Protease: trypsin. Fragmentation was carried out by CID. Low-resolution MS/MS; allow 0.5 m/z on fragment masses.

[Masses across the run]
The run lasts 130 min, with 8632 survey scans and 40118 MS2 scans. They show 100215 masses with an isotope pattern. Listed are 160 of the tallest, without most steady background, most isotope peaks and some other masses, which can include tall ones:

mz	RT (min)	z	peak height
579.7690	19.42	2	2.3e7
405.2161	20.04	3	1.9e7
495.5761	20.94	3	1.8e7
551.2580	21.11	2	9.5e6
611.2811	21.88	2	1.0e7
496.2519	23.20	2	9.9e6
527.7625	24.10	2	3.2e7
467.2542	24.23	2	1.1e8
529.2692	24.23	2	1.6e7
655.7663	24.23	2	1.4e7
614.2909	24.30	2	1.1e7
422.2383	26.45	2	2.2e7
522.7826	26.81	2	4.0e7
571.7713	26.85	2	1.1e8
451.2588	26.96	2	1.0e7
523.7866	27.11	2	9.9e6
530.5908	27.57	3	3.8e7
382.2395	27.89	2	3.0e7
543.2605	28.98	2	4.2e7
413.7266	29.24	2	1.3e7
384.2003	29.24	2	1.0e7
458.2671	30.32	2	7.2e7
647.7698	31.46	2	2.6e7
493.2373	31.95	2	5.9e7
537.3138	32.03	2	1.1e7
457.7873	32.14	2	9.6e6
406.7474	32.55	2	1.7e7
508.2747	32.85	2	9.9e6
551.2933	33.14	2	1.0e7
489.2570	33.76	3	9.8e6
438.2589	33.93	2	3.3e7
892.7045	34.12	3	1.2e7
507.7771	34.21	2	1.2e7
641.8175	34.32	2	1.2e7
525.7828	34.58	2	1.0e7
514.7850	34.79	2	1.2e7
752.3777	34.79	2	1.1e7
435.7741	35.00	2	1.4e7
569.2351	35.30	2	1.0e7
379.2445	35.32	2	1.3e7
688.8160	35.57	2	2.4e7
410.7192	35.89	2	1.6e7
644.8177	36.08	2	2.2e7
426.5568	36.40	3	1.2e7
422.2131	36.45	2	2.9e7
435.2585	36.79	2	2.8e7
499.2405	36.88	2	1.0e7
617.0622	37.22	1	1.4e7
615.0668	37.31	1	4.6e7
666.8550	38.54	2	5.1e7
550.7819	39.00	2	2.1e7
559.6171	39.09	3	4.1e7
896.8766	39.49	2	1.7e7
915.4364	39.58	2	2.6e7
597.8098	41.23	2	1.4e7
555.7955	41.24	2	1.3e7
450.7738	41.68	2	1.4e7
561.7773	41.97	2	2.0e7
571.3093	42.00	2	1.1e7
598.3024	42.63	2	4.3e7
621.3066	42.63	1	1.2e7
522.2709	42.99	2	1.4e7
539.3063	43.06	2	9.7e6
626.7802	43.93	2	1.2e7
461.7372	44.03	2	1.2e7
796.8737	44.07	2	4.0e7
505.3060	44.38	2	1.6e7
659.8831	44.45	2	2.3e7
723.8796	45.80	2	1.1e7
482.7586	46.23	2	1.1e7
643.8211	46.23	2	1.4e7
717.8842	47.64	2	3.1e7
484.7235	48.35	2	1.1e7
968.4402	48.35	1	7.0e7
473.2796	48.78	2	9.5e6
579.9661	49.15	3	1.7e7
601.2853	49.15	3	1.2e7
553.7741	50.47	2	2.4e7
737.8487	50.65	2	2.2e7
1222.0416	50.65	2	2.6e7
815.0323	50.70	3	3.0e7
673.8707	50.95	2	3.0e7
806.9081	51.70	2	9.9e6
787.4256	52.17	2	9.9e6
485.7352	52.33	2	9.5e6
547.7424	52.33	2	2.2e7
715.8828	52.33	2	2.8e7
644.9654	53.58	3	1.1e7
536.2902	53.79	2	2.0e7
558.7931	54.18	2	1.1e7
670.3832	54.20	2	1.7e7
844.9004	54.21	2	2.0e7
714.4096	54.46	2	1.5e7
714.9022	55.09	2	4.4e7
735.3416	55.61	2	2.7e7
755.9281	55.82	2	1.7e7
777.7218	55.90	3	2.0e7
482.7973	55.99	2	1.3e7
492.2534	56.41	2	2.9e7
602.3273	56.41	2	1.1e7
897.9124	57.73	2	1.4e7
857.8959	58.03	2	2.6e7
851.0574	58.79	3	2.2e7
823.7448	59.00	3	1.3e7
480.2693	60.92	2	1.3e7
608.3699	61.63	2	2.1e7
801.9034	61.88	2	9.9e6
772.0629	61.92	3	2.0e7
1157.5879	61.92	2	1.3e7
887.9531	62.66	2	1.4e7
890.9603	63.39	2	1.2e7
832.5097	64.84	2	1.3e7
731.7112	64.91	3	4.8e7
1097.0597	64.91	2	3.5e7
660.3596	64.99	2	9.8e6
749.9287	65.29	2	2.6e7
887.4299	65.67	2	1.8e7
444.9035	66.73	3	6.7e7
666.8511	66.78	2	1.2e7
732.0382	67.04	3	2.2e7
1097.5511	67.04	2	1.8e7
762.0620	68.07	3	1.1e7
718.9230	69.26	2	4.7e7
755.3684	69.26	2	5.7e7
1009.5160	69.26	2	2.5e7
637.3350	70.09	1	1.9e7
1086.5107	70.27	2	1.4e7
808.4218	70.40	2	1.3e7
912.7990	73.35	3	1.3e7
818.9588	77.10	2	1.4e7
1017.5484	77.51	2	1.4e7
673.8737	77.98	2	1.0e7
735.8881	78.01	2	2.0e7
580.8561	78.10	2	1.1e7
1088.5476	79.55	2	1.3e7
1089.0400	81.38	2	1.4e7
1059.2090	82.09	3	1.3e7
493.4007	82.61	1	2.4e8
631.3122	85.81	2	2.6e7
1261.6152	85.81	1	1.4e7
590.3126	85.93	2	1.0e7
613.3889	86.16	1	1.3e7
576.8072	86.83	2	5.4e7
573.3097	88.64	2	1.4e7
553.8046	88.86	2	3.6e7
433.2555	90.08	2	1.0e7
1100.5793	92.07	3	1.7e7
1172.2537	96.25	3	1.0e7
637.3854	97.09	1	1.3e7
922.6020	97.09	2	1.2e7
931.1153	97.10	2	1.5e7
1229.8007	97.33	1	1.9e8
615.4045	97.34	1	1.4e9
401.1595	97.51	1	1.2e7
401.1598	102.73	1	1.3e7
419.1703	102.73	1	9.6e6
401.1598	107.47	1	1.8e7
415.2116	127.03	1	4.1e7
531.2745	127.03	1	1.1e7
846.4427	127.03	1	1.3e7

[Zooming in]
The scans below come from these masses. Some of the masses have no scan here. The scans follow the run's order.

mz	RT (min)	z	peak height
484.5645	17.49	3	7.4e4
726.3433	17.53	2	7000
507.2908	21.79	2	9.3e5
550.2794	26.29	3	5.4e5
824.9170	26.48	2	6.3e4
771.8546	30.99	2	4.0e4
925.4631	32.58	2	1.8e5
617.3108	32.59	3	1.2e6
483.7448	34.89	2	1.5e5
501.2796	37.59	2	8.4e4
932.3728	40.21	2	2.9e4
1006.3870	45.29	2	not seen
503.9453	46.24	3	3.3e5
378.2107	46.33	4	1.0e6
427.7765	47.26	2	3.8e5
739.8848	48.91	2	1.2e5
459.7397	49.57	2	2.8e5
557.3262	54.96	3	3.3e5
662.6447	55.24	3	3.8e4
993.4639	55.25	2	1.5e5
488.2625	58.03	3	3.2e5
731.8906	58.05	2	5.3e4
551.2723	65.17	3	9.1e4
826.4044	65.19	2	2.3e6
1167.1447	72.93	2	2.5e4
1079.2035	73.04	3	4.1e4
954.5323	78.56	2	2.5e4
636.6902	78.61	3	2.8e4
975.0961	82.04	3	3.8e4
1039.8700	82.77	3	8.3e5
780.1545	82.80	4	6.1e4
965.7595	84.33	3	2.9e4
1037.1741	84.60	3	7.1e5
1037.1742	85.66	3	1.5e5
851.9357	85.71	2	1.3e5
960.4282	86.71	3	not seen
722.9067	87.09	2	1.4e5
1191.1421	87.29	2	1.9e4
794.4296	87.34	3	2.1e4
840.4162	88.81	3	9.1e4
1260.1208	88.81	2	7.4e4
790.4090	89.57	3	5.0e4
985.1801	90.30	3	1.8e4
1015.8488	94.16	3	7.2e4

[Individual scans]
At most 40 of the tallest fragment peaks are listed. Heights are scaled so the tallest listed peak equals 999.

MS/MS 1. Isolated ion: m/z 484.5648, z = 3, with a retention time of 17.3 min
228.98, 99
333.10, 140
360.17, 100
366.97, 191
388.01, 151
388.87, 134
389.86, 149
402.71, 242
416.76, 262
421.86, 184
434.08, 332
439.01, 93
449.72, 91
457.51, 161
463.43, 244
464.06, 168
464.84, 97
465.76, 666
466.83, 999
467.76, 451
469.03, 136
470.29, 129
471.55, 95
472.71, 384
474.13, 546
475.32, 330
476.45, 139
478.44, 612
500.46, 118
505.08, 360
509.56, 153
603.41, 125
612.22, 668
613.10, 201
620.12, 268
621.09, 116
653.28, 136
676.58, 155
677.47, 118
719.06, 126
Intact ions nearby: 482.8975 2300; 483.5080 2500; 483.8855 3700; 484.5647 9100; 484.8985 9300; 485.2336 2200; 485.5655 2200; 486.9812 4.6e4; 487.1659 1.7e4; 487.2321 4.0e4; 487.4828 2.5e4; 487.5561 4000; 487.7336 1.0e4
Annotation: 228.98 [b2]; 333.10 [y3]; 360.17 [y7^2]; 366.97 [b7^2]; 416.76 [b8^2]; 434.08 [y4]; 474.13 [b9^2]; 478.44 [precursor-H2O^3]; 505.08 [y5]; 509.56 [b10^2]; 612.22 [y12^2]; 620.12 [y6]; 621.09 [y6+i]
Candidates:
  VEKN[Deamidated]GGM[Oxidation]VDATTGR [95%]

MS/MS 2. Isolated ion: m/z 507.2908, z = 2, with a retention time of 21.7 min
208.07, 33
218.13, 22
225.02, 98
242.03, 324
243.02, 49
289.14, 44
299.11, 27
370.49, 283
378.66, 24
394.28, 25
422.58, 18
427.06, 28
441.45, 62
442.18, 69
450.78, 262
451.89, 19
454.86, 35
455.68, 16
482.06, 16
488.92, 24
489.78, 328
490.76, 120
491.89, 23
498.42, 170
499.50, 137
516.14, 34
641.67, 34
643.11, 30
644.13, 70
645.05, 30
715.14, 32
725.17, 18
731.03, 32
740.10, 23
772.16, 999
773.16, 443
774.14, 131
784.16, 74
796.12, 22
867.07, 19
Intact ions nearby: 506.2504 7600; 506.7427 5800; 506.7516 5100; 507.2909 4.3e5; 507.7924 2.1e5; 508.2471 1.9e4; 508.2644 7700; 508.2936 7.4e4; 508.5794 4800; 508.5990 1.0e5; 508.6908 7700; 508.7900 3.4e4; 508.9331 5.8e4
Annotation: 218.13 [y2]; 225.02 [b2-NH3]; 242.03 [b2]; 289.14 [y3]; 299.11 [b3]; 450.78 [y9^2]; 498.42 [precursor-H2O^2]; 516.14 [y5]; 644.13 [y6]; 645.05 [y6+i]; 715.14 [y7]; 725.17 [b7]; 772.16 [y8]; 773.16 [y8+i]; 796.12 [b8]
Candidates:
  IQGAQNIAAK [99%]

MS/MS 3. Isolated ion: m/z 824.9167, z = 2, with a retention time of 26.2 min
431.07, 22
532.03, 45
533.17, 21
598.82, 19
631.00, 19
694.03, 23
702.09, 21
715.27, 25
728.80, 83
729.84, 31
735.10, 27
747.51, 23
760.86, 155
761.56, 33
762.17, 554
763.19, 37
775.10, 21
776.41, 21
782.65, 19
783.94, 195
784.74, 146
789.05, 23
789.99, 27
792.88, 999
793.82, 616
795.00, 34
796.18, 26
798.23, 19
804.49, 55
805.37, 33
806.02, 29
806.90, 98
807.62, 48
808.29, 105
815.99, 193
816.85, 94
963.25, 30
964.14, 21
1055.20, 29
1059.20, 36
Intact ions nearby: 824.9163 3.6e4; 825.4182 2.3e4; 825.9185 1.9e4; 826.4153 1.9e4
Annotation: 431.07 [y4]; 532.03 [y5]; 533.17 [y5+i]; 702.09 [y7]; 728.80 [b14-H2O^2]; 760.86 [y14^2]; 798.23 [y8-H2O]; 963.25 [y9]; 964.14 [y9+i]
Candidates:
  KPM[Oxidation]ANQFNAVTAQGR [90%]

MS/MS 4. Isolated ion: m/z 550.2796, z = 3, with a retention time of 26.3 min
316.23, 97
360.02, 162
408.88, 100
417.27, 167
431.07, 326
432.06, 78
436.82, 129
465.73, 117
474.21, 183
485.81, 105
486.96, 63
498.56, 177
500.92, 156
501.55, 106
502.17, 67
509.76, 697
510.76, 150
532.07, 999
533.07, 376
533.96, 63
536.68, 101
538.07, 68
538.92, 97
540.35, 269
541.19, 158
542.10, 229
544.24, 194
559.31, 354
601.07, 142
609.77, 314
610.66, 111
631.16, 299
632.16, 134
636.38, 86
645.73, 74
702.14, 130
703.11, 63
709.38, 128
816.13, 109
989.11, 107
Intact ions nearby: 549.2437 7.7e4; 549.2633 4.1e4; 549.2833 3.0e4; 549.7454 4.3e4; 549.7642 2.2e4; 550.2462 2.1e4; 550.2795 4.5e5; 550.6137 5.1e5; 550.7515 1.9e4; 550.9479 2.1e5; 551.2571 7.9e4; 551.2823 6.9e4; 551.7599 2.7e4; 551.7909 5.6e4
The same neutral mass as scan 3, in a different charge state and at about the same time. The peaks in common include that scan's y4, y5 and y7.
Annotation: 316.23 [y6^2]; 360.02 [y3]; 408.88 [y8^2]; 417.27 [b7^2]; 431.07 [y4]; 432.06 [y4+i]; 474.21 [b8^2]; 509.76 [b9^2]; 532.07 [y5]; 533.07 [y5+i]; 544.24 [precursor-H2O^3]; 559.31 [b10^2]; 601.07 [b11-NH3^2 or b11-H2O^2]; 609.77 [b11^2]; 631.16 [y6]; 632.16 [y6+i]; 636.38 [b12-H2O^2]; 645.73 [b12^2]; 702.14 [y7]; 709.38 [b13^2]; 816.13 [y8 or b7-NH3]
Candidates:
  KPM[Oxidation]ANQFNAVTAQGR [99%]

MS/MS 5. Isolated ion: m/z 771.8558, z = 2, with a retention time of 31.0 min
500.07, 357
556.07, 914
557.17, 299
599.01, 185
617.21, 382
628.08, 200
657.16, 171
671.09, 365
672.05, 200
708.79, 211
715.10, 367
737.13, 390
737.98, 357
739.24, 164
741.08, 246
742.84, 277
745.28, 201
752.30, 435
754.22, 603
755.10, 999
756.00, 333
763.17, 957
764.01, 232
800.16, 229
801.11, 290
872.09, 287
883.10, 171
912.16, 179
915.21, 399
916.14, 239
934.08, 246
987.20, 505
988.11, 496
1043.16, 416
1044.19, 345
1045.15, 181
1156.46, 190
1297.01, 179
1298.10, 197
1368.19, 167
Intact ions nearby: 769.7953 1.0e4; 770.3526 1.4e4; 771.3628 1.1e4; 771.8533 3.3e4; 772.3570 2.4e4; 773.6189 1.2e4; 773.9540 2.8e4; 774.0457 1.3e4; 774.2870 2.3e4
Annotation: 500.07 [b5]; 556.07 [y5]; 557.17 [y5+i]; 628.08 [b6]; 671.09 [y6]; 672.05 [y6+i]; 763.17 [precursor-H2O^2]; 800.16 [y7]; 872.09 [b8]; 915.21 [y8]; 916.14 [y8+i]; 987.20 [b9]; 1043.16 [y9]; 1044.19 [y9+i]; 1156.46 [y10]
Candidates:
  AADEIQDEDPNVAR [99%]

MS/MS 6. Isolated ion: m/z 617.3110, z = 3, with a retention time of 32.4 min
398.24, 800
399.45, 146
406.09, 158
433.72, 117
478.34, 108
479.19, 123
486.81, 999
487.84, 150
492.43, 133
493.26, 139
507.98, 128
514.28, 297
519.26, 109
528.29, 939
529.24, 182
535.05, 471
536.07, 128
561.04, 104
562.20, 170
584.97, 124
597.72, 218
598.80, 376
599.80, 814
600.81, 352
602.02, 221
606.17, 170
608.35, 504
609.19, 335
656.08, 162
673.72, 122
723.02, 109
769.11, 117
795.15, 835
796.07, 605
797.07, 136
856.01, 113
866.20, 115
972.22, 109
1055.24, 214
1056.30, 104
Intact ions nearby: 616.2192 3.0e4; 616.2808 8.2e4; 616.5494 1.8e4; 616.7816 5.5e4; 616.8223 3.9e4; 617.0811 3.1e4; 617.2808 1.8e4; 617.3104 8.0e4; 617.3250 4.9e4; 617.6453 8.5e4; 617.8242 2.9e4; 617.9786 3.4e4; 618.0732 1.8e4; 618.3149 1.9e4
Annotation: 398.24 [y7^2]; 406.09 [y4]; 433.72 [y8^2]; 492.43 [b9^2]; 519.26 [b10-H2O^2]; 528.29 [b10^2]; 562.20 [y10^2]; 597.72 [y11^2]; 656.08 [b6]; 723.02 [b13^2]; 795.15 [y7]; 866.20 [y8]; 1055.24 [b10]; 1056.30 [b10+i]
Candidates:
  AKDIEVAEQAPEYSATK [90%]

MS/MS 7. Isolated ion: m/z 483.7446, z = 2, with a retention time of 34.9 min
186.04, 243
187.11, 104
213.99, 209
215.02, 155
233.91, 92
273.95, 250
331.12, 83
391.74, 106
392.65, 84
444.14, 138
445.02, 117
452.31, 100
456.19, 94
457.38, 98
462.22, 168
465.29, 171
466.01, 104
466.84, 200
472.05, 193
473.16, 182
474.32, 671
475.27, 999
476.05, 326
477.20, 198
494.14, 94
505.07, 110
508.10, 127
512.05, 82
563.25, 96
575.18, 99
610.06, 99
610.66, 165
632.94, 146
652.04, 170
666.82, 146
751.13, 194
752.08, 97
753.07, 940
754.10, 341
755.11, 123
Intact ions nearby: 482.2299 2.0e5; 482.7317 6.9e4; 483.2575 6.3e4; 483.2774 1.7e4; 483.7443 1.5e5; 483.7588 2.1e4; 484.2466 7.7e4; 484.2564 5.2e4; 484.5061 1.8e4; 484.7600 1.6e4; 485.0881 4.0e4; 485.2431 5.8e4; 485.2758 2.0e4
Annotation: 186.04 [a2]; 213.99 [b2]; 444.14 [b4-H2O]; 462.22 [b4]; 474.32 [precursor-H2O^2]; 505.07 [y4]; 575.18 [b5]; 652.04 [y5]; 753.07 [y6]; 754.10 [y6+i]
Candidates:
  NVTFIC[Carbamidomethyl]GR [98%]

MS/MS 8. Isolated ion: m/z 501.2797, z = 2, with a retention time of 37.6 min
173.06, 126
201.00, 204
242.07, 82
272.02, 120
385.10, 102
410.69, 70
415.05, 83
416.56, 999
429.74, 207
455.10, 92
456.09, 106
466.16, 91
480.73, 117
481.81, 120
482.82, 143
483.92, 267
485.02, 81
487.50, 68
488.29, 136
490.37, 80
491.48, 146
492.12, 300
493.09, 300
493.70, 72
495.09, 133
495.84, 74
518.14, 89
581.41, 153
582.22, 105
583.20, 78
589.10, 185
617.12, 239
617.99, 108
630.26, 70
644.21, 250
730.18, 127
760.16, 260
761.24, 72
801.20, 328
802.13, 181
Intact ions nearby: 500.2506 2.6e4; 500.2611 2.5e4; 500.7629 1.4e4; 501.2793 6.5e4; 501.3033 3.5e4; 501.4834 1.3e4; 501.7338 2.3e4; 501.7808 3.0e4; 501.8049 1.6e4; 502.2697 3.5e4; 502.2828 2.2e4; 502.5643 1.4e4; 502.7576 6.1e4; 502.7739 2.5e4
Annotation: 173.06 [a2]; 201.00 [b2]; 272.02 [b3]; 385.10 [b4]; 466.16 [b5-H2O or y8^2]; 483.92 [b5]; 485.02 [b5+i]; 492.12 [precursor-H2O^2]; 518.14 [y4]; 617.12 [y5]; 617.99 [y5+i]; 730.18 [y6]; 801.20 [y7]; 802.13 [y7+i]
Candidates:
  AEALVELEK [75%]

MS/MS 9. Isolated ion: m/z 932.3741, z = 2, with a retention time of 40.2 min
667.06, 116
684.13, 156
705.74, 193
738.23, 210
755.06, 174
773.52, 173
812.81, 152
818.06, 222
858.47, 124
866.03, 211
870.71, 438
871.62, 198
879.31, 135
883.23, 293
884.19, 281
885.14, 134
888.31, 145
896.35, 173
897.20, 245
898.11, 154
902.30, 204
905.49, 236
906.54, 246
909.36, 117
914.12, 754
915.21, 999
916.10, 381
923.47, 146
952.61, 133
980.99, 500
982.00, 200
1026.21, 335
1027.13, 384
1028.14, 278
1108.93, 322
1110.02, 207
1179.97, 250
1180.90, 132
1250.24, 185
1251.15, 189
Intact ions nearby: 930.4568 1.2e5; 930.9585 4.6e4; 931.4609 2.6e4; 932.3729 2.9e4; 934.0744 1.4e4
Annotation: 667.06 [b7-NH3]; 684.13 [b7]; 738.23 [b8-NH3]; 755.06 [b8]; 866.03 [y7]; 883.23 [b10]; 980.99 [y8]; 982.00 [y8+i]; 1108.93 [y10]; 1110.02 [y10+i]; 1251.15 [y12]
Candidates:
  LNALNSAAGADDDEEDDE [90%]

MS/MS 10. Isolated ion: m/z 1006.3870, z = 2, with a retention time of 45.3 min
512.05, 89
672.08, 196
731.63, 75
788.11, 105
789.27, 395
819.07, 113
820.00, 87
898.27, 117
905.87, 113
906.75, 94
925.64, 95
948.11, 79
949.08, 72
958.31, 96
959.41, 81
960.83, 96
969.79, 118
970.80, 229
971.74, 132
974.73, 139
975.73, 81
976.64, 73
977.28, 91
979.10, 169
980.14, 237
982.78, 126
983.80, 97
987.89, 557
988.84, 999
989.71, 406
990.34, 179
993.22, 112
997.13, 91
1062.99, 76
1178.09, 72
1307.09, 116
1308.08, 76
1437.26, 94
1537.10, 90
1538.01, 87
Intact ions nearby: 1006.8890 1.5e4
Annotation: 512.05 [y4]; 672.08 [y5]; 819.07 [y6]; 905.87 [y14^2]; 948.11 [y7]; 997.13 [precursor-H2O^2]; 1062.99 [y8]; 1178.09 [y9]; 1307.09 [y10]; 1308.08 [y10+i]
Candidates:
  SNC[Carbamidomethyl]LTEEDDEFC[Carbamidomethyl]YSSR [90%]

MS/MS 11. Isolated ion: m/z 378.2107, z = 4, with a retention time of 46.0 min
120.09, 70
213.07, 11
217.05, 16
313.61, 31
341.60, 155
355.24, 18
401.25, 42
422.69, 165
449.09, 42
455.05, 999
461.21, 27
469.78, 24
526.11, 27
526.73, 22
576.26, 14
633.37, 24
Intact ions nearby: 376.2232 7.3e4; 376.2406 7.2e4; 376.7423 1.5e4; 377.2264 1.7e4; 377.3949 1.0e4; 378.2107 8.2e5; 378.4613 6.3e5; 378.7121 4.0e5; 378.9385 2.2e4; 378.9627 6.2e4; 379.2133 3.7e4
Annotation: 313.61 [y8^3]; 401.25 [y7^2]; 422.69 [y11^3]; 455.05 [y4 or y12^3]; 469.78 [y8^2]; 526.11 [y9^2]; 633.37 [y11^2]
Candidates:
  FPDVIHAFKPNPK [99%]

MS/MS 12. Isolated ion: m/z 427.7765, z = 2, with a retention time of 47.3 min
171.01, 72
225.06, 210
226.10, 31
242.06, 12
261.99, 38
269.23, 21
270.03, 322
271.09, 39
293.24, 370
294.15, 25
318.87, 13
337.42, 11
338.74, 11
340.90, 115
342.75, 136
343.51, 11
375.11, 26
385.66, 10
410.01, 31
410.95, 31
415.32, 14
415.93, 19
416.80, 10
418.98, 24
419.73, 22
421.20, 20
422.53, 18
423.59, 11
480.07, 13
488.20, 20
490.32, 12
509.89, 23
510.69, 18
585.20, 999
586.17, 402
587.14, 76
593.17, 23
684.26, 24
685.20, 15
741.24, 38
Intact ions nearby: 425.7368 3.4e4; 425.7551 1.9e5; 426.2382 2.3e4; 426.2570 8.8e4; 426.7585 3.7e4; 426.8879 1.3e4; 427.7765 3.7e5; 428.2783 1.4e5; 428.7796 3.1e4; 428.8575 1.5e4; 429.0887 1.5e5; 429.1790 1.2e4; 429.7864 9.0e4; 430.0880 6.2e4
Annotation: 171.01 [b2]; 261.99 [y2]; 270.03 [b3]; 293.24 [y5^2]; 342.75 [y6^2]; 375.11 [y3]; 585.20 [y5]; 586.17 [y5+i]; 593.17 [b6]; 684.26 [y6]; 741.24 [y7]
Candidates:
  IGVPLISR [99%]

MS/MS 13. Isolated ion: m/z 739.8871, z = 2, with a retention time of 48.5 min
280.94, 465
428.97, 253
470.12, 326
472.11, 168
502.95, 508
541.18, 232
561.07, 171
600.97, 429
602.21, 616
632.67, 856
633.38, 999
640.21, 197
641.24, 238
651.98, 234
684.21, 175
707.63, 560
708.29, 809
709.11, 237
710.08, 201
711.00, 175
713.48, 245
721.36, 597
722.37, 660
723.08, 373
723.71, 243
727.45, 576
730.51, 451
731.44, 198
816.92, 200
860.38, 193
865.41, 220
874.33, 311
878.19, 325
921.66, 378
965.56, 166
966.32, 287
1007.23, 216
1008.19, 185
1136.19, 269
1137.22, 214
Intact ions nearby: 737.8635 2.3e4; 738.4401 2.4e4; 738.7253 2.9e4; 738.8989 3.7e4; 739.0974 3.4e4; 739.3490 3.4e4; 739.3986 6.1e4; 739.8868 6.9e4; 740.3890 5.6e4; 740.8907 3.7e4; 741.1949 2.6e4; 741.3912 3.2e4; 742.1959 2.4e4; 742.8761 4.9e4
Annotation: 472.11 [b4]; 561.07 [y4]; 600.97 [b5]; 632.67 [y10^2]; 640.21 [b6-H2O]; 708.29 [y5]; 709.11 [y5+i]; 730.51 [precursor-H2O^2]; 878.19 [y7]; 1007.23 [y8]; 1136.19 [y9]; 1137.22 [y9+i]
Candidates:
  TIKEEGLM[Oxidation]SLWR [99%]

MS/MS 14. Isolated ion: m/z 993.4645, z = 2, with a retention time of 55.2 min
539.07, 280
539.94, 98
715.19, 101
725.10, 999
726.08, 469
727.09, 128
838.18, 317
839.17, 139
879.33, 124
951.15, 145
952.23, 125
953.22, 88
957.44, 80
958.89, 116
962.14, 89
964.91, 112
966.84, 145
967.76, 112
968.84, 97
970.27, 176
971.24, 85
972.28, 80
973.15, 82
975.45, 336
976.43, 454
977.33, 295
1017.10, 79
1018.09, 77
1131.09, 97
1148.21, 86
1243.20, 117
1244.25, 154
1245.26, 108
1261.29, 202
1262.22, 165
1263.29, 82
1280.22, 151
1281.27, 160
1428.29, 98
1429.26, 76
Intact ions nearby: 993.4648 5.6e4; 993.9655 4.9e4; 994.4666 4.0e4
Annotation: 539.07 [y5]; 539.94 [y5+i]; 725.10 [y7]; 726.08 [y7+i]; 838.18 [y8]; 839.17 [y8+i]; 879.33 [y17^2]; 951.15 [y9]; 1017.10 [b10-H2O]; 1148.21 [b11]; 1244.25 [b12-NH3]; 1245.26 [b12-NH3+i]; 1261.29 [b12]; 1262.22 [b12+i]; 1280.22 [y13]
Candidates:
  EVTDNFGSNALIGEGSYGR [90%]

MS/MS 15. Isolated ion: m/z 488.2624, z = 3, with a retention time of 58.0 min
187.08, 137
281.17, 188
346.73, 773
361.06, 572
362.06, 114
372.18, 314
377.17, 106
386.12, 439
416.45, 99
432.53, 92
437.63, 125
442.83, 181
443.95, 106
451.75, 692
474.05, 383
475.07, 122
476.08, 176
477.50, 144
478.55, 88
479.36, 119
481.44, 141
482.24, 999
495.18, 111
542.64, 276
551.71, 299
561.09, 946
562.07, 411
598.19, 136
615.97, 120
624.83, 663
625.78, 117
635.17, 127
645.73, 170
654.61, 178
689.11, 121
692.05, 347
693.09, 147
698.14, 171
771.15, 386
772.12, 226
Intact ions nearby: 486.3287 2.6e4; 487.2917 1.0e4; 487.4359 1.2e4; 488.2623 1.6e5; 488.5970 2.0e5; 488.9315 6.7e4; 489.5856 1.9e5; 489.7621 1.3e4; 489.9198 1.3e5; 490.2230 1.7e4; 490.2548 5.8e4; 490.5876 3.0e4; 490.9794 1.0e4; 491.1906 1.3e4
Against scan 13, this peptide measures about 15.99 Da lighter. Recurring here: scan 13's y4. Shifted by that mass, divided by the ion's charge: scan 13's y5 to 692.05, y10^2 to 624.83.
Annotation: 187.08 [a2]; 281.17 [y4^2]; 346.73 [y5^2]; 361.06 [y2]; 362.06 [y2+i]; 377.17 [b7-H2O^2]; 386.12 [b7^2]; 451.75 [b8^2]; 474.05 [y3]; 475.07 [y3+i]; 482.24 [precursor-H2O^3]; 495.18 [b9^2]; 542.64 [b10-H2O^2]; 551.71 [b10^2 or y9-H2O^2]; 561.09 [y4]; 562.07 [y4+i]; 624.83 [y10^2]; 692.05 [y5]; 693.09 [y5+i]; 771.15 [b7]; 772.12 [b7+i]
Candidates:
  TIKEEGLMSLWR [90%]

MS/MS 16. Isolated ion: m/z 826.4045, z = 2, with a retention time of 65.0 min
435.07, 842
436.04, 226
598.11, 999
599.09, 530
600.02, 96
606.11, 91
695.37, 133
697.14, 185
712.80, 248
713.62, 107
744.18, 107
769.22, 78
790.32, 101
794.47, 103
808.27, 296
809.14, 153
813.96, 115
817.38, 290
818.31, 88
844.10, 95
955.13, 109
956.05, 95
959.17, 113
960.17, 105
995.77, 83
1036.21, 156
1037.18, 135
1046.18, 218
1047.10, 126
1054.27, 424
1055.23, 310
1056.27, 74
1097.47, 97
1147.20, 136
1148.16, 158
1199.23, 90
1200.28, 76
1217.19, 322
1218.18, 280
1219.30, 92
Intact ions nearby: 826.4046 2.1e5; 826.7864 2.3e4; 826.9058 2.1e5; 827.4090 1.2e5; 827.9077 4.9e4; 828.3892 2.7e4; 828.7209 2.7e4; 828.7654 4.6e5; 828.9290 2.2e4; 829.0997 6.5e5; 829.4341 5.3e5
Annotation: 435.07 [y3]; 436.04 [y3+i]; 598.11 [y4]; 606.11 [b5]; 695.37 [y11^2]; 697.14 [y5]; 808.27 [b7]; 809.14 [b7+i]; 817.38 [precursor-H2O^2]; 844.10 [y6]; 955.13 [b8]; 959.17 [y7]; 1036.21 [b9-H2O]; 1046.18 [y8]; 1047.10 [y8+i]; 1054.27 [b9]; 1055.23 [b9+i]; 1147.20 [y9]; 1199.23 [b10-H2O]; 1200.28 [b10-H2O+i]; 1217.19 [b10]; 1218.18 [b10+i]
Candidates:
  YVELTSDFVYPYR [99%]

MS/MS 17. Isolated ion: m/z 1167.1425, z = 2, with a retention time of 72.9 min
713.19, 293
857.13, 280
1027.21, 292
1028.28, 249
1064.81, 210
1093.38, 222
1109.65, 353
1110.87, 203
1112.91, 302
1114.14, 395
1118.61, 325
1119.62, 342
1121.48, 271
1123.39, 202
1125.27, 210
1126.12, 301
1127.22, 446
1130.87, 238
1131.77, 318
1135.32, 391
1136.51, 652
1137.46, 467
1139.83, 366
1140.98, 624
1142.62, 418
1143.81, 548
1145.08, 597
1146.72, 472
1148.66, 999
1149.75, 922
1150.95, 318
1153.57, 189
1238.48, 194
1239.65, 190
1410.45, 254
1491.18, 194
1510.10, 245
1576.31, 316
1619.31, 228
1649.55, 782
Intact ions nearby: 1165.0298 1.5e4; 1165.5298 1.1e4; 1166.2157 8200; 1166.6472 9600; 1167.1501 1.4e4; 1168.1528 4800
Annotation: no assignments
Candidates: no reliable match

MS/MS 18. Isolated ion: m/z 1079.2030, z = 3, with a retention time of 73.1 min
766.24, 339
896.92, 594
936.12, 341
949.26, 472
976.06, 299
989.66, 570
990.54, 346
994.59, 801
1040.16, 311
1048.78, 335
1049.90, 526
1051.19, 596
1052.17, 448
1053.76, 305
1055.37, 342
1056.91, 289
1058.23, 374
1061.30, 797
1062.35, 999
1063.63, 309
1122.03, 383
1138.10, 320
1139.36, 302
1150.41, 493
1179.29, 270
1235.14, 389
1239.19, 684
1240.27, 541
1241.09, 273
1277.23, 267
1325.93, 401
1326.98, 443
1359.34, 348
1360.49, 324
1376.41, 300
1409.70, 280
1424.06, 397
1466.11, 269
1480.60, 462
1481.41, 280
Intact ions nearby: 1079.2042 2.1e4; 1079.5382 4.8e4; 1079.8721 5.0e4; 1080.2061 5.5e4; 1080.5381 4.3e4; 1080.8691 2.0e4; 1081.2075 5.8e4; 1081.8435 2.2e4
Annotation: 766.24 [y6]; 936.12 [y8]; 949.26 [b18^2]; 1051.19 [y9]; 1052.17 [y9+i]; 1056.91 [y20^2]; 1138.10 [y10]; 1150.41 [b22^2]; 1179.29 [b23^2]; 1239.19 [y11]; 1240.27 [y11+i]; 1277.23 [b25-H2O^2 or b25-NH3^2]; 1359.34 [y25^2]; 1409.70 [y26^2]; 1424.06 [b27^2]; 1466.11 [y27^2]; 1480.60 [b28^2]
Candidates:
  M[Oxidation]SAIVLEEHPGTTIVTDSVTSDGLTEFIEK [90%]

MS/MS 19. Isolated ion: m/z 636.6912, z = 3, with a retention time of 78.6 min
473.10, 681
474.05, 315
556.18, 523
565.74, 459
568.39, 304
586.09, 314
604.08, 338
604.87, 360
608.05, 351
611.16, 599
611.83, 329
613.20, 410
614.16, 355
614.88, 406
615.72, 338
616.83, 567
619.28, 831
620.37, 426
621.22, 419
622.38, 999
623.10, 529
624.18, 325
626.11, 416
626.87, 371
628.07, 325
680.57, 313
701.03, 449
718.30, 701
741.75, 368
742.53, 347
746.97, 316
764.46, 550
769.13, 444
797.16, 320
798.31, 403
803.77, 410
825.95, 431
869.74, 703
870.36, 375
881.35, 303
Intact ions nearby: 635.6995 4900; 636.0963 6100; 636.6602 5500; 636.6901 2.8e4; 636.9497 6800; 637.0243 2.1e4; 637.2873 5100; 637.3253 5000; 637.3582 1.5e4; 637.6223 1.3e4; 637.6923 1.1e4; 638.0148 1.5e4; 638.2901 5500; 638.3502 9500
Annotation: 473.10 [y4]; 556.18 [b6 or y10^2]; 586.09 [y5]; 718.30 [b14^2]; 746.97 [b15^2]; 797.16 [b8]; 825.95 [y15^2]
Candidates:
  DAALNAIQSPLLDIGIQR [90%]

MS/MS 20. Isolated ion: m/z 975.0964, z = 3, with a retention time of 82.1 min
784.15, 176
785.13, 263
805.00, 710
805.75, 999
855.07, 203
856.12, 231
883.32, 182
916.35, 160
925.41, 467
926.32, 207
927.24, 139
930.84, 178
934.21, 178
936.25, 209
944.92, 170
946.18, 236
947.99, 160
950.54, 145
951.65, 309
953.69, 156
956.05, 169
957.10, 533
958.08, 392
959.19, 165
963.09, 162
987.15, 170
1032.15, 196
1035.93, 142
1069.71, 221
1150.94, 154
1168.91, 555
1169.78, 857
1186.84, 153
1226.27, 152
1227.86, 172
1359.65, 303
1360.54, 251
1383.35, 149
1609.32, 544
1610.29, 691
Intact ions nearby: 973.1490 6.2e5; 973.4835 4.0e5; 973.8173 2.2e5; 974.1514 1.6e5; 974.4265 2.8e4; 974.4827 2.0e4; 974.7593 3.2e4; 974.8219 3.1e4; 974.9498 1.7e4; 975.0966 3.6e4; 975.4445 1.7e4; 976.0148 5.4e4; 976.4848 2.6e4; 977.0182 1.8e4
Annotation: 784.15 [y7]; 855.07 [y8]; 934.21 [b17^2]; 936.25 [y26^3]; 1069.71 [b20^2]; 1150.94 [b21^2]; 1186.84 [b22^2]; 1359.65 [b25^2]
Candidates:
  DQGHC[Carbamidomethyl]GSC[Carbamidomethyl]WTFSTTGALEAAYAQAFGK isolated at M+2 [90%]

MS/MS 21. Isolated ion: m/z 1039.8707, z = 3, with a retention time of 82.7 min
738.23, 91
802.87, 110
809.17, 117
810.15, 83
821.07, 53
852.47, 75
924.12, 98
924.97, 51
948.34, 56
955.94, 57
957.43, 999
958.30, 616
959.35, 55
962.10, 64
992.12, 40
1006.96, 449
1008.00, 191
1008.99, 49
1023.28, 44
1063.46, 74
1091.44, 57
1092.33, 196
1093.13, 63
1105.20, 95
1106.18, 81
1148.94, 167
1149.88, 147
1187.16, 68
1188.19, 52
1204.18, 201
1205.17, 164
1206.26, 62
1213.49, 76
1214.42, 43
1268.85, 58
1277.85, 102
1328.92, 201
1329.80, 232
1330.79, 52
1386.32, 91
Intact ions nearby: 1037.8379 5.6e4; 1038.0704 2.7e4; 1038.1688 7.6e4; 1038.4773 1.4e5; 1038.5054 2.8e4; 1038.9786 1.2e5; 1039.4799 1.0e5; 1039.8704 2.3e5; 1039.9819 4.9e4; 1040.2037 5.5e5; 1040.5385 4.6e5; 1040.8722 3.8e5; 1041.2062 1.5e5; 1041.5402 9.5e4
Annotation: 738.23 [y13^2]; 802.87 [y14^2]; 809.17 [y7]; 821.07 [b7]; 852.47 [y15^2]; 924.12 [y8]; 924.97 [y8+i]; 948.34 [y17-H2O^2]; 957.43 [y17^2]; 992.12 [b9]; 1006.96 [y18^2]; 1023.28 [y9]; 1063.46 [y19^2]; 1092.33 [y20^2]; 1105.20 [b10]; 1106.18 [b10+i]; 1148.94 [y21^2]; 1213.49 [y22^2]; 1277.85 [y23^2]; 1328.92 [y24^2]
Candidates:
  YAIICQENGLVPIVEPEILVDGPHDIDR [99%]

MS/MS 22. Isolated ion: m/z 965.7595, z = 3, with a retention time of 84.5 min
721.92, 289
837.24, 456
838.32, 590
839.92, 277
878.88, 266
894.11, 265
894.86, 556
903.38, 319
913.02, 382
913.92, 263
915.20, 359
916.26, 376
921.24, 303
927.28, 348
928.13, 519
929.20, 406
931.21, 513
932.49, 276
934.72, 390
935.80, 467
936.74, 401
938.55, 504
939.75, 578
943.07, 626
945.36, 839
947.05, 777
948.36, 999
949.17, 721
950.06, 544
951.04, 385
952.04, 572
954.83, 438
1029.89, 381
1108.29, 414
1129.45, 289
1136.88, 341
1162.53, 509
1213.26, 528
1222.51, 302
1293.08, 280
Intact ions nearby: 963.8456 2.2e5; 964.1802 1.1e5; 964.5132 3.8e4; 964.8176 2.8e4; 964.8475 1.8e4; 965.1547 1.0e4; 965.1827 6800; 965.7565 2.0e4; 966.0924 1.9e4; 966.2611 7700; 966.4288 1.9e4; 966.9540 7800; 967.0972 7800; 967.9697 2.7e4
Annotation: 721.92 [y7]; 837.24 [y8]; 894.11 [b17^2]; 934.72 [y18^2]; 1029.89 [b20^2]; 1108.29 [y11]
Candidates:
  GFGFVTMASEAEM[Oxidation]NDAISALDGQTM[Oxidation]GGR [30%]
  GFGFVTM[Oxidation]ASEAEMNDAISALDGQTM[Oxidation]GGR [30%]

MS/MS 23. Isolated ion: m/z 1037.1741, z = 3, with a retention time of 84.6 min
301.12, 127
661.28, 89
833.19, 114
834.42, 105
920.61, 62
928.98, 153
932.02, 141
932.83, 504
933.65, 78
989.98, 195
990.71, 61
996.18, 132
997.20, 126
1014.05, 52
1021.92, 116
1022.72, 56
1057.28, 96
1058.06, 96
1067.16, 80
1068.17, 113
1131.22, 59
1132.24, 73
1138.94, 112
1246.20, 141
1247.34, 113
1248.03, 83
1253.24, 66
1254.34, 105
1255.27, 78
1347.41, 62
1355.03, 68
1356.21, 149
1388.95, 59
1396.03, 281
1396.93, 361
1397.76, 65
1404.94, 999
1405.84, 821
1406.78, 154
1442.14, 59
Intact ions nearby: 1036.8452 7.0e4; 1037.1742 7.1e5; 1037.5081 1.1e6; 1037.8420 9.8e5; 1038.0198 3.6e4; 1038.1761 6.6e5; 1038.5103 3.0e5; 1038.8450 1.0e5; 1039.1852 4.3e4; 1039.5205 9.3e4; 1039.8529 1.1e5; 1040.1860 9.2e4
Annotation: 301.12 [y3]; 661.28 [y6]; 833.19 [y8]; 928.98 [b18^2]; 932.83 [y17^2]; 989.98 [y18^2]; 996.18 [y9]; 1021.92 [b19^2]; 1057.28 [b20^2]; 1067.16 [y10]; 1131.22 [b11]; 1138.94 [b21^2]; 1246.20 [b12]; 1247.34 [b12+i]; 1253.24 [y11]; 1396.03 [b26-H2O^2]; 1404.94 [b26^2]
Candidates:
  GPLENLADHLADPVNN[Deamidated]NAWAYATNFVPGK [30%]
  GPLENLADHLADPVNNN[Deamidated]AWAYATNFVPGK [25%]
  GPLENLADHLADPVN[Deamidated]NNAWAYATNFVPGK [25%]

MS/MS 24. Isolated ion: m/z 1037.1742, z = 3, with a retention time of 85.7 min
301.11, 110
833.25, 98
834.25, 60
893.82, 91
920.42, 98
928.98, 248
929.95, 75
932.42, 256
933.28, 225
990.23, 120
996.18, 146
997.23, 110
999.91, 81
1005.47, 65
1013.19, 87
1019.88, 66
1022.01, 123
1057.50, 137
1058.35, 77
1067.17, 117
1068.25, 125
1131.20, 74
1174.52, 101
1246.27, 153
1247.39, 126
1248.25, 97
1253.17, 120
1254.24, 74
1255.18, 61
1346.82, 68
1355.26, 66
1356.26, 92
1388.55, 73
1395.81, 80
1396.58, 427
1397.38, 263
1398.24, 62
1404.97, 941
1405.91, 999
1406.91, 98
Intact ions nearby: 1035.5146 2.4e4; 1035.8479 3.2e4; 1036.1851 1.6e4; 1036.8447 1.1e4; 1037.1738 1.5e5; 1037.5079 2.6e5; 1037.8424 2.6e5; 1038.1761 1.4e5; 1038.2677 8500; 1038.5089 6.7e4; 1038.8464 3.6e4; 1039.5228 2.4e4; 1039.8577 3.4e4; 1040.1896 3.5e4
Annotation: 301.11 [y3]; 833.25 [y8]; 893.82 [b17^2]; 928.98 [b18^2]; 932.42 [y17^2]; 990.23 [y18^2]; 996.18 [y9]; 997.23 [y9+i]; 1013.19 [b19-NH3^2 or b19-H2O^2]; 1022.01 [b19^2]; 1057.50 [b20^2]; 1067.17 [y10]; 1131.20 [b11]; 1174.52 [b22^2]; 1246.27 [b12]; 1247.39 [b12+i]; 1253.17 [y11]; 1254.24 [y11+i]; 1355.26 [b25^2]; 1395.81 [b26-H2O^2]; 1404.97 [b26^2]
Candidates:
  GPLENLADHLADPVNN[Deamidated]NAWAYATNFVPGK [30%]
  GPLENLADHLADPVN[Deamidated]NNAWAYATNFVPGK [30%]
  GPLENLADHLADPVNNN[Deamidated]AWAYATNFVPGK [25%]

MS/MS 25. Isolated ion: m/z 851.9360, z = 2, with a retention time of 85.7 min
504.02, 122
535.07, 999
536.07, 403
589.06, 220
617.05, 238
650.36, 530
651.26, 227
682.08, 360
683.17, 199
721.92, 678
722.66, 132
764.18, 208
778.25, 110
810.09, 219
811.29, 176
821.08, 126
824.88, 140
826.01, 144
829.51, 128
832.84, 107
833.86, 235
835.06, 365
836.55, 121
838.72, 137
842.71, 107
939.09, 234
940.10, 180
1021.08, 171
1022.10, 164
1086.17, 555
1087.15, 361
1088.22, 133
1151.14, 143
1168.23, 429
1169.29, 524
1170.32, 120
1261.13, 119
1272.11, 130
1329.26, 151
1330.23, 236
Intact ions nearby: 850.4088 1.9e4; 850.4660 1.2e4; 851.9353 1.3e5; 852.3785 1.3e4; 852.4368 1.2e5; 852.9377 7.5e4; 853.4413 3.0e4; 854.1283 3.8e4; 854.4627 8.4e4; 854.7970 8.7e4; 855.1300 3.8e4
Annotation: 535.07 [y4]; 536.07 [y4+i]; 589.06 [a5]; 617.05 [b5]; 682.08 [y5]; 683.17 [y5+i]; 721.92 [y11^2]; 764.18 [b6]; 778.25 [y12^2]; 810.09 [y6]; 842.71 [precursor-H2O^2]; 939.09 [y7]; 940.10 [y7+i]; 1021.08 [b8]; 1086.17 [y8]; 1087.15 [y8+i]; 1151.14 [b9-NH3]; 1168.23 [b9]; 1272.11 [y9]; 1329.26 [y10]
Candidates:
  FLLGWFEQFPQYK [99%]

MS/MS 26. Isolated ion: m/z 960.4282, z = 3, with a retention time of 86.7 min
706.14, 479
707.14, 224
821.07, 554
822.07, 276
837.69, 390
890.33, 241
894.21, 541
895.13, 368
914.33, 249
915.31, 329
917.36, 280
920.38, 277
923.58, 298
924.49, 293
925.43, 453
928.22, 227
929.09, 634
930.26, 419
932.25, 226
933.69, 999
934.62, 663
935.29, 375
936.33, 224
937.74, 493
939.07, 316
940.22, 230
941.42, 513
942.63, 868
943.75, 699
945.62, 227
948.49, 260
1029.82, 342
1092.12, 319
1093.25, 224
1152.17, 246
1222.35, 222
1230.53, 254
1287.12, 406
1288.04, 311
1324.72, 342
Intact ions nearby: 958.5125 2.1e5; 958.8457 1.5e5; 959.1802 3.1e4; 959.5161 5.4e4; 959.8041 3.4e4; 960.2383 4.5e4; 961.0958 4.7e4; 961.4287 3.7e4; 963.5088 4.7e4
Annotation: 706.14 [y7]; 707.14 [y7+i]; 821.07 [y8]; 822.07 [y8+i]; 837.69 [b16^2]; 894.21 [b17^2]; 914.33 [b9]; 937.74 [b18^2]; 1029.82 [b20^2]; 1092.12 [y11]; 1093.25 [y11+i]; 1230.53 [b24^2]; 1324.72 [b26^2]
Candidates:
  GFGFVTM[Oxidation]ASEAEMNDAISALDGQTMGGR [40%]
  GFGFVTMASEAEM[Oxidation]NDAISALDGQTMGGR [15%]

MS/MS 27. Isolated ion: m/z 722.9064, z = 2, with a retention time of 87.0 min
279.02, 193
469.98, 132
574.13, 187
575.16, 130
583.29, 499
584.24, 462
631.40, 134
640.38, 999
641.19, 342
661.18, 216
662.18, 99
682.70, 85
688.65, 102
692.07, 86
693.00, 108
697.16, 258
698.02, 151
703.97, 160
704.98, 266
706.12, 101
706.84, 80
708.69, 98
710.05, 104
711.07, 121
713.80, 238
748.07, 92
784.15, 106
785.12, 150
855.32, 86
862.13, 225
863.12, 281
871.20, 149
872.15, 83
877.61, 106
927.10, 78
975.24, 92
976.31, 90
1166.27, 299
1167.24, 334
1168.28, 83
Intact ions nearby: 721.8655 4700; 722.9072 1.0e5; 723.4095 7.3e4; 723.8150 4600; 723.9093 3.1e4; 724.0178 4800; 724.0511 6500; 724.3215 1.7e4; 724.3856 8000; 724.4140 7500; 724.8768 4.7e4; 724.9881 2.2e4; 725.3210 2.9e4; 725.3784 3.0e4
Annotation: 279.02 [y2]; 469.98 [b4]; 574.13 [y5]; 583.29 [b5]; 661.18 [y6]; 662.18 [y6+i]; 697.16 [b6]; 698.02 [b6+i]; 713.80 [precursor-H2O^2]; 748.07 [y7]; 784.15 [b7]; 862.13 [y8]; 871.20 [b8]; 872.15 [b8+i]; 975.24 [y9]; 1166.27 [b11]
Candidates:
  LENIINSSPVVLF [99%]

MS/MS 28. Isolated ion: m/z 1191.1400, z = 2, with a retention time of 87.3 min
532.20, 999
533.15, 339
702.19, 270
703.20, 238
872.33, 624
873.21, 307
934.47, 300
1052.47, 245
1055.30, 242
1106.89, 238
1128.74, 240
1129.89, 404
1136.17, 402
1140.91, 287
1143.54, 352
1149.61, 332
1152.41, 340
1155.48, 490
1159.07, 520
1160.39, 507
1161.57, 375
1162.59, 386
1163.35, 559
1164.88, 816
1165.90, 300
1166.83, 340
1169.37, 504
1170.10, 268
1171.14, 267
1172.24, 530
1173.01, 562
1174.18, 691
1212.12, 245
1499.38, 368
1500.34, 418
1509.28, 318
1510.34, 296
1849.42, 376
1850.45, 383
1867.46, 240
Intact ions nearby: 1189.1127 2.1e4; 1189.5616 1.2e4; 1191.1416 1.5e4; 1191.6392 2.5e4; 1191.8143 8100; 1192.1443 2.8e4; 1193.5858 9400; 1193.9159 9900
Annotation: 532.20 [y4]; 533.15 [y4+i]; 702.19 [y6]; 872.33 [y8]; 873.21 [y8+i]; 934.47 [y18^2]; 1055.30 [y20^2]; 1140.91 [y22^2]; 1152.41 [b12]; 1499.38 [y14]; 1500.34 [y14+i]
Candidates:
  TAVLEGPDVGNVEDIGLGIPIFR [90%]

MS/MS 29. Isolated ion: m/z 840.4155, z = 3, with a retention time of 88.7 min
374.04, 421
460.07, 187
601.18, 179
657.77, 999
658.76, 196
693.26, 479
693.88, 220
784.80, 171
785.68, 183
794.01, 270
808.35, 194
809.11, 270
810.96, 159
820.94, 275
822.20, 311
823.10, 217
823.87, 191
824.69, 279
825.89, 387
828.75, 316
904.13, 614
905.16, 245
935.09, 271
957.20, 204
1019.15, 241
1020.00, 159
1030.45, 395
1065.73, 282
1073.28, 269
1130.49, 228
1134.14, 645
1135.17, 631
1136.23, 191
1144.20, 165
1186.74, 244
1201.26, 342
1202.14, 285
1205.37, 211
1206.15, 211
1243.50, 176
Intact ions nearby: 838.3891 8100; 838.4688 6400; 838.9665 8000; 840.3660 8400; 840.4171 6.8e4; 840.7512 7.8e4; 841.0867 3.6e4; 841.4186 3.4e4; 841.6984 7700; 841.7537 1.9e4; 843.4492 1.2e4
Annotation: 374.04 [b3]; 460.07 [y4]; 601.18 [b12^2]; 657.77 [b13^2]; 693.26 [b14^2]; 808.35 [b16^2]; 904.13 [y8]; 905.16 [y8+i]; 957.20 [b19^2]; 1019.15 [y9]; 1020.00 [y9+i]; 1030.45 [b20^2]; 1065.73 [b21^2]; 1073.28 [y21^2]; 1130.49 [b22^2]; 1134.14 [y10]; 1144.20 [b11]; 1186.74 [b23^2]; 1201.26 [b12]; 1202.14 [b12+i]; 1205.37 [y11]
Candidates:
  PLYPGGSFDPLGLADDPEAFAELK [90%]

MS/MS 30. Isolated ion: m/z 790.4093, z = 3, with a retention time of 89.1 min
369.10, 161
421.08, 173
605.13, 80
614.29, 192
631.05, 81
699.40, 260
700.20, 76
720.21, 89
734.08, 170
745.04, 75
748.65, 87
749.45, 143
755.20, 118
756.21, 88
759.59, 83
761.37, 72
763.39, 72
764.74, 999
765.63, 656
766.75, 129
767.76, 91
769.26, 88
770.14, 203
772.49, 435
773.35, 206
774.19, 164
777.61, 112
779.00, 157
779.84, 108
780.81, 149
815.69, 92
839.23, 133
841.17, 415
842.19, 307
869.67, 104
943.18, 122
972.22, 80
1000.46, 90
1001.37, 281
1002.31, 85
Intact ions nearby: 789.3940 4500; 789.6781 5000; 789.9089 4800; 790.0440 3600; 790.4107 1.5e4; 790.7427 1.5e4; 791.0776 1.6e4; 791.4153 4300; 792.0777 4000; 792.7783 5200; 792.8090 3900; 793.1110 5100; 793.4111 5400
Annotation: 369.10 [y3]; 421.08 [y7^2]; 614.29 [b11^2]; 631.05 [y5]; 699.40 [b13^2]; 764.74 [b14^2]; 839.23 [b8]; 841.17 [y7]; 972.22 [y8]; 1001.37 [b18^2]
Candidates:
  KESPGGPWQFIGLMPLFDPPR [90%]

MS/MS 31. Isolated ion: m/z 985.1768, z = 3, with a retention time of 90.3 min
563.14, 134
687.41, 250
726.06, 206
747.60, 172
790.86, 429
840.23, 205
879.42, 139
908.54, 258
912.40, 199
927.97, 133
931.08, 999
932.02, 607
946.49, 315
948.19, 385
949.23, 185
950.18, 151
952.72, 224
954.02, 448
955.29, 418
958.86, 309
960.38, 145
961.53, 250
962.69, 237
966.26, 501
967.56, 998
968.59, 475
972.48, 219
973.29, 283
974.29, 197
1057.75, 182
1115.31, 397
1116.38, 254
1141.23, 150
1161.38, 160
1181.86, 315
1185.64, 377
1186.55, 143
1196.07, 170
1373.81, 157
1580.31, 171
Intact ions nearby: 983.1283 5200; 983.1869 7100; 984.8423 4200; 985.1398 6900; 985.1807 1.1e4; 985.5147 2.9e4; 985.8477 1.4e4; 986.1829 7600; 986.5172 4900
Annotation: 687.41 [b14^2]; 747.60 [y13^2]; 790.86 [y14^2]; 840.23 [y7 or y15^2]; 946.49 [y17^2]; 1057.75 [b21^2]; 1115.31 [y21^2]; 1161.38 [b12]; 1196.07 [b23^2]; 1373.81 [b14]
Candidates:
  ALSSAYMPIGAVLVSPEISQVIYSESNK [60%]

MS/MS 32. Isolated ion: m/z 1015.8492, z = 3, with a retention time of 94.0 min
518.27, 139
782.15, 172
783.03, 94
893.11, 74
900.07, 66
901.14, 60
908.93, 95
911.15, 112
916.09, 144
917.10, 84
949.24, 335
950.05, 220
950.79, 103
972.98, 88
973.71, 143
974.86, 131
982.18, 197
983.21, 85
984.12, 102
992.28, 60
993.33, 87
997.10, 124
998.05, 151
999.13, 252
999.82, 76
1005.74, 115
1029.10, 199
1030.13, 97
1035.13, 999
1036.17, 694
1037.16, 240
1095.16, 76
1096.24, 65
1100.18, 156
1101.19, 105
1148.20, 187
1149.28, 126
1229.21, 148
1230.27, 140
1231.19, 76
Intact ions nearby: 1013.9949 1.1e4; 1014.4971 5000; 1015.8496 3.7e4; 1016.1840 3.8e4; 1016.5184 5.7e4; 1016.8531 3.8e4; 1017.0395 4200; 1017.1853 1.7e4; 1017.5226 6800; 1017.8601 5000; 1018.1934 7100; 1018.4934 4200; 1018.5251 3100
Annotation: 908.93 [y18^2]; 916.09 [b9]; 917.10 [b9+i]; 949.24 [b20^2]; 973.71 [y19^2]; 999.82 [y20-H2O^2]; 1005.74 [b21^2]; 1029.10 [b10]; 1030.13 [b10+i]; 1035.13 [y9]; 1036.17 [y9+i]; 1100.18 [b11]; 1101.19 [b11+i]; 1148.20 [y10]; 1149.28 [y10+i]; 1229.21 [b12]; 1230.27 [b12+i]
Candidates:
  EGPETIAAFIAEPVMGAGGVIPPPATYFDK [60%]

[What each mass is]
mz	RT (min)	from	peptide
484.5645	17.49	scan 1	VEKN[Deamidated]GGM[Oxidation]VDATTGR
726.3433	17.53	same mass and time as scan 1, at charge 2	VEKN[Deamidated]GGM[Oxidation]VDATTGR
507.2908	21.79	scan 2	IQGAQNIAAK
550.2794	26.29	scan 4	KPM[Oxidation]ANQFNAVTAQGR
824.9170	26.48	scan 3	KPM[Oxidation]ANQFNAVTAQGR
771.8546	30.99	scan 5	AADEIQDEDPNVAR
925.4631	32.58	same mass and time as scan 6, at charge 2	AKDIEVAEQAPEYSATK
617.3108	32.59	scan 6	AKDIEVAEQAPEYSATK
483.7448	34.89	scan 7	NVTFIC[Carbamidomethyl]GR
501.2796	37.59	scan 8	AEALVELEK (uncertain)
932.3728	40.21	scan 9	LNALNSAAGADDDEEDDE
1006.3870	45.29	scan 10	SNC[Carbamidomethyl]LTEEDDEFC[Carbamidomethyl]YSSR
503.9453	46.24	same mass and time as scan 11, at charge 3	FPDVIHAFKPNPK
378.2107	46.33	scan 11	FPDVIHAFKPNPK
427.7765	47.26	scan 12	IGVPLISR
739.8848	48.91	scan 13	TIKEEGLM[Oxidation]SLWR
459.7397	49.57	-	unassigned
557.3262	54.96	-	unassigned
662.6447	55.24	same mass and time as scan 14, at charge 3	EVTDNFGSNALIGEGSYGR
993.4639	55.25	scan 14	EVTDNFGSNALIGEGSYGR
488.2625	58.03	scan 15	TIKEEGLMSLWR
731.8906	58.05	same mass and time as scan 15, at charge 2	TIKEEGLMSLWR
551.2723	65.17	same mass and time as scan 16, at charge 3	YVELTSDFVYPYR
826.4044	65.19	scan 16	YVELTSDFVYPYR
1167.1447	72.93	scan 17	unassigned
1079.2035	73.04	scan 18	M[Oxidation]SAIVLEEHPGTTIVTDSVTSDGLTEFIEK
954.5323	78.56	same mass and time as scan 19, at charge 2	DAALNAIQSPLLDIGIQR
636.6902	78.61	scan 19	DAALNAIQSPLLDIGIQR
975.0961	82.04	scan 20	DQGHC[Carbamidomethyl]GSC[Carbamidomethyl]WTFSTTGALEAAYAQAFGK isolated at M+2
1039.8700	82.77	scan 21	YAIICQENGLVPIVEPEILVDGPHDIDR
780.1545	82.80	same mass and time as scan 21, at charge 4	YAIICQENGLVPIVEPEILVDGPHDIDR
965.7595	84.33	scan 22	GFGFVTMASEAEM[Oxidation]NDAISALDGQTM[Oxidation]GGR (only a guess)
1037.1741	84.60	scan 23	GPLENLADHLADPVNN[Deamidated]NAWAYATNFVPGK (site uncertain)
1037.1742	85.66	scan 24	GPLENLADHLADPVNN[Deamidated]NAWAYATNFVPGK (site uncertain)
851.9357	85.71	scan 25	FLLGWFEQFPQYK
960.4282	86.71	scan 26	GFGFVTM[Oxidation]ASEAEMNDAISALDGQTMGGR (only a guess)
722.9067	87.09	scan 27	LENIINSSPVVLF
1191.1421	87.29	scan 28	TAVLEGPDVGNVEDIGLGIPIFR
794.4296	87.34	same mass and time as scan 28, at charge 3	TAVLEGPDVGNVEDIGLGIPIFR
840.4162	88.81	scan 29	PLYPGGSFDPLGLADDPEAFAELK
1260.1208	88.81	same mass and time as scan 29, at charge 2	PLYPGGSFDPLGLADDPEAFAELK
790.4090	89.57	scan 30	KESPGGPWQFIGLMPLFDPPR
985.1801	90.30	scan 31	ALSSAYMPIGAVLVSPEISQVIYSESNK (uncertain)
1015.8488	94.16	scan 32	EGPETIAAFIAEPVMGAGGVIPPPATYFDK (uncertain)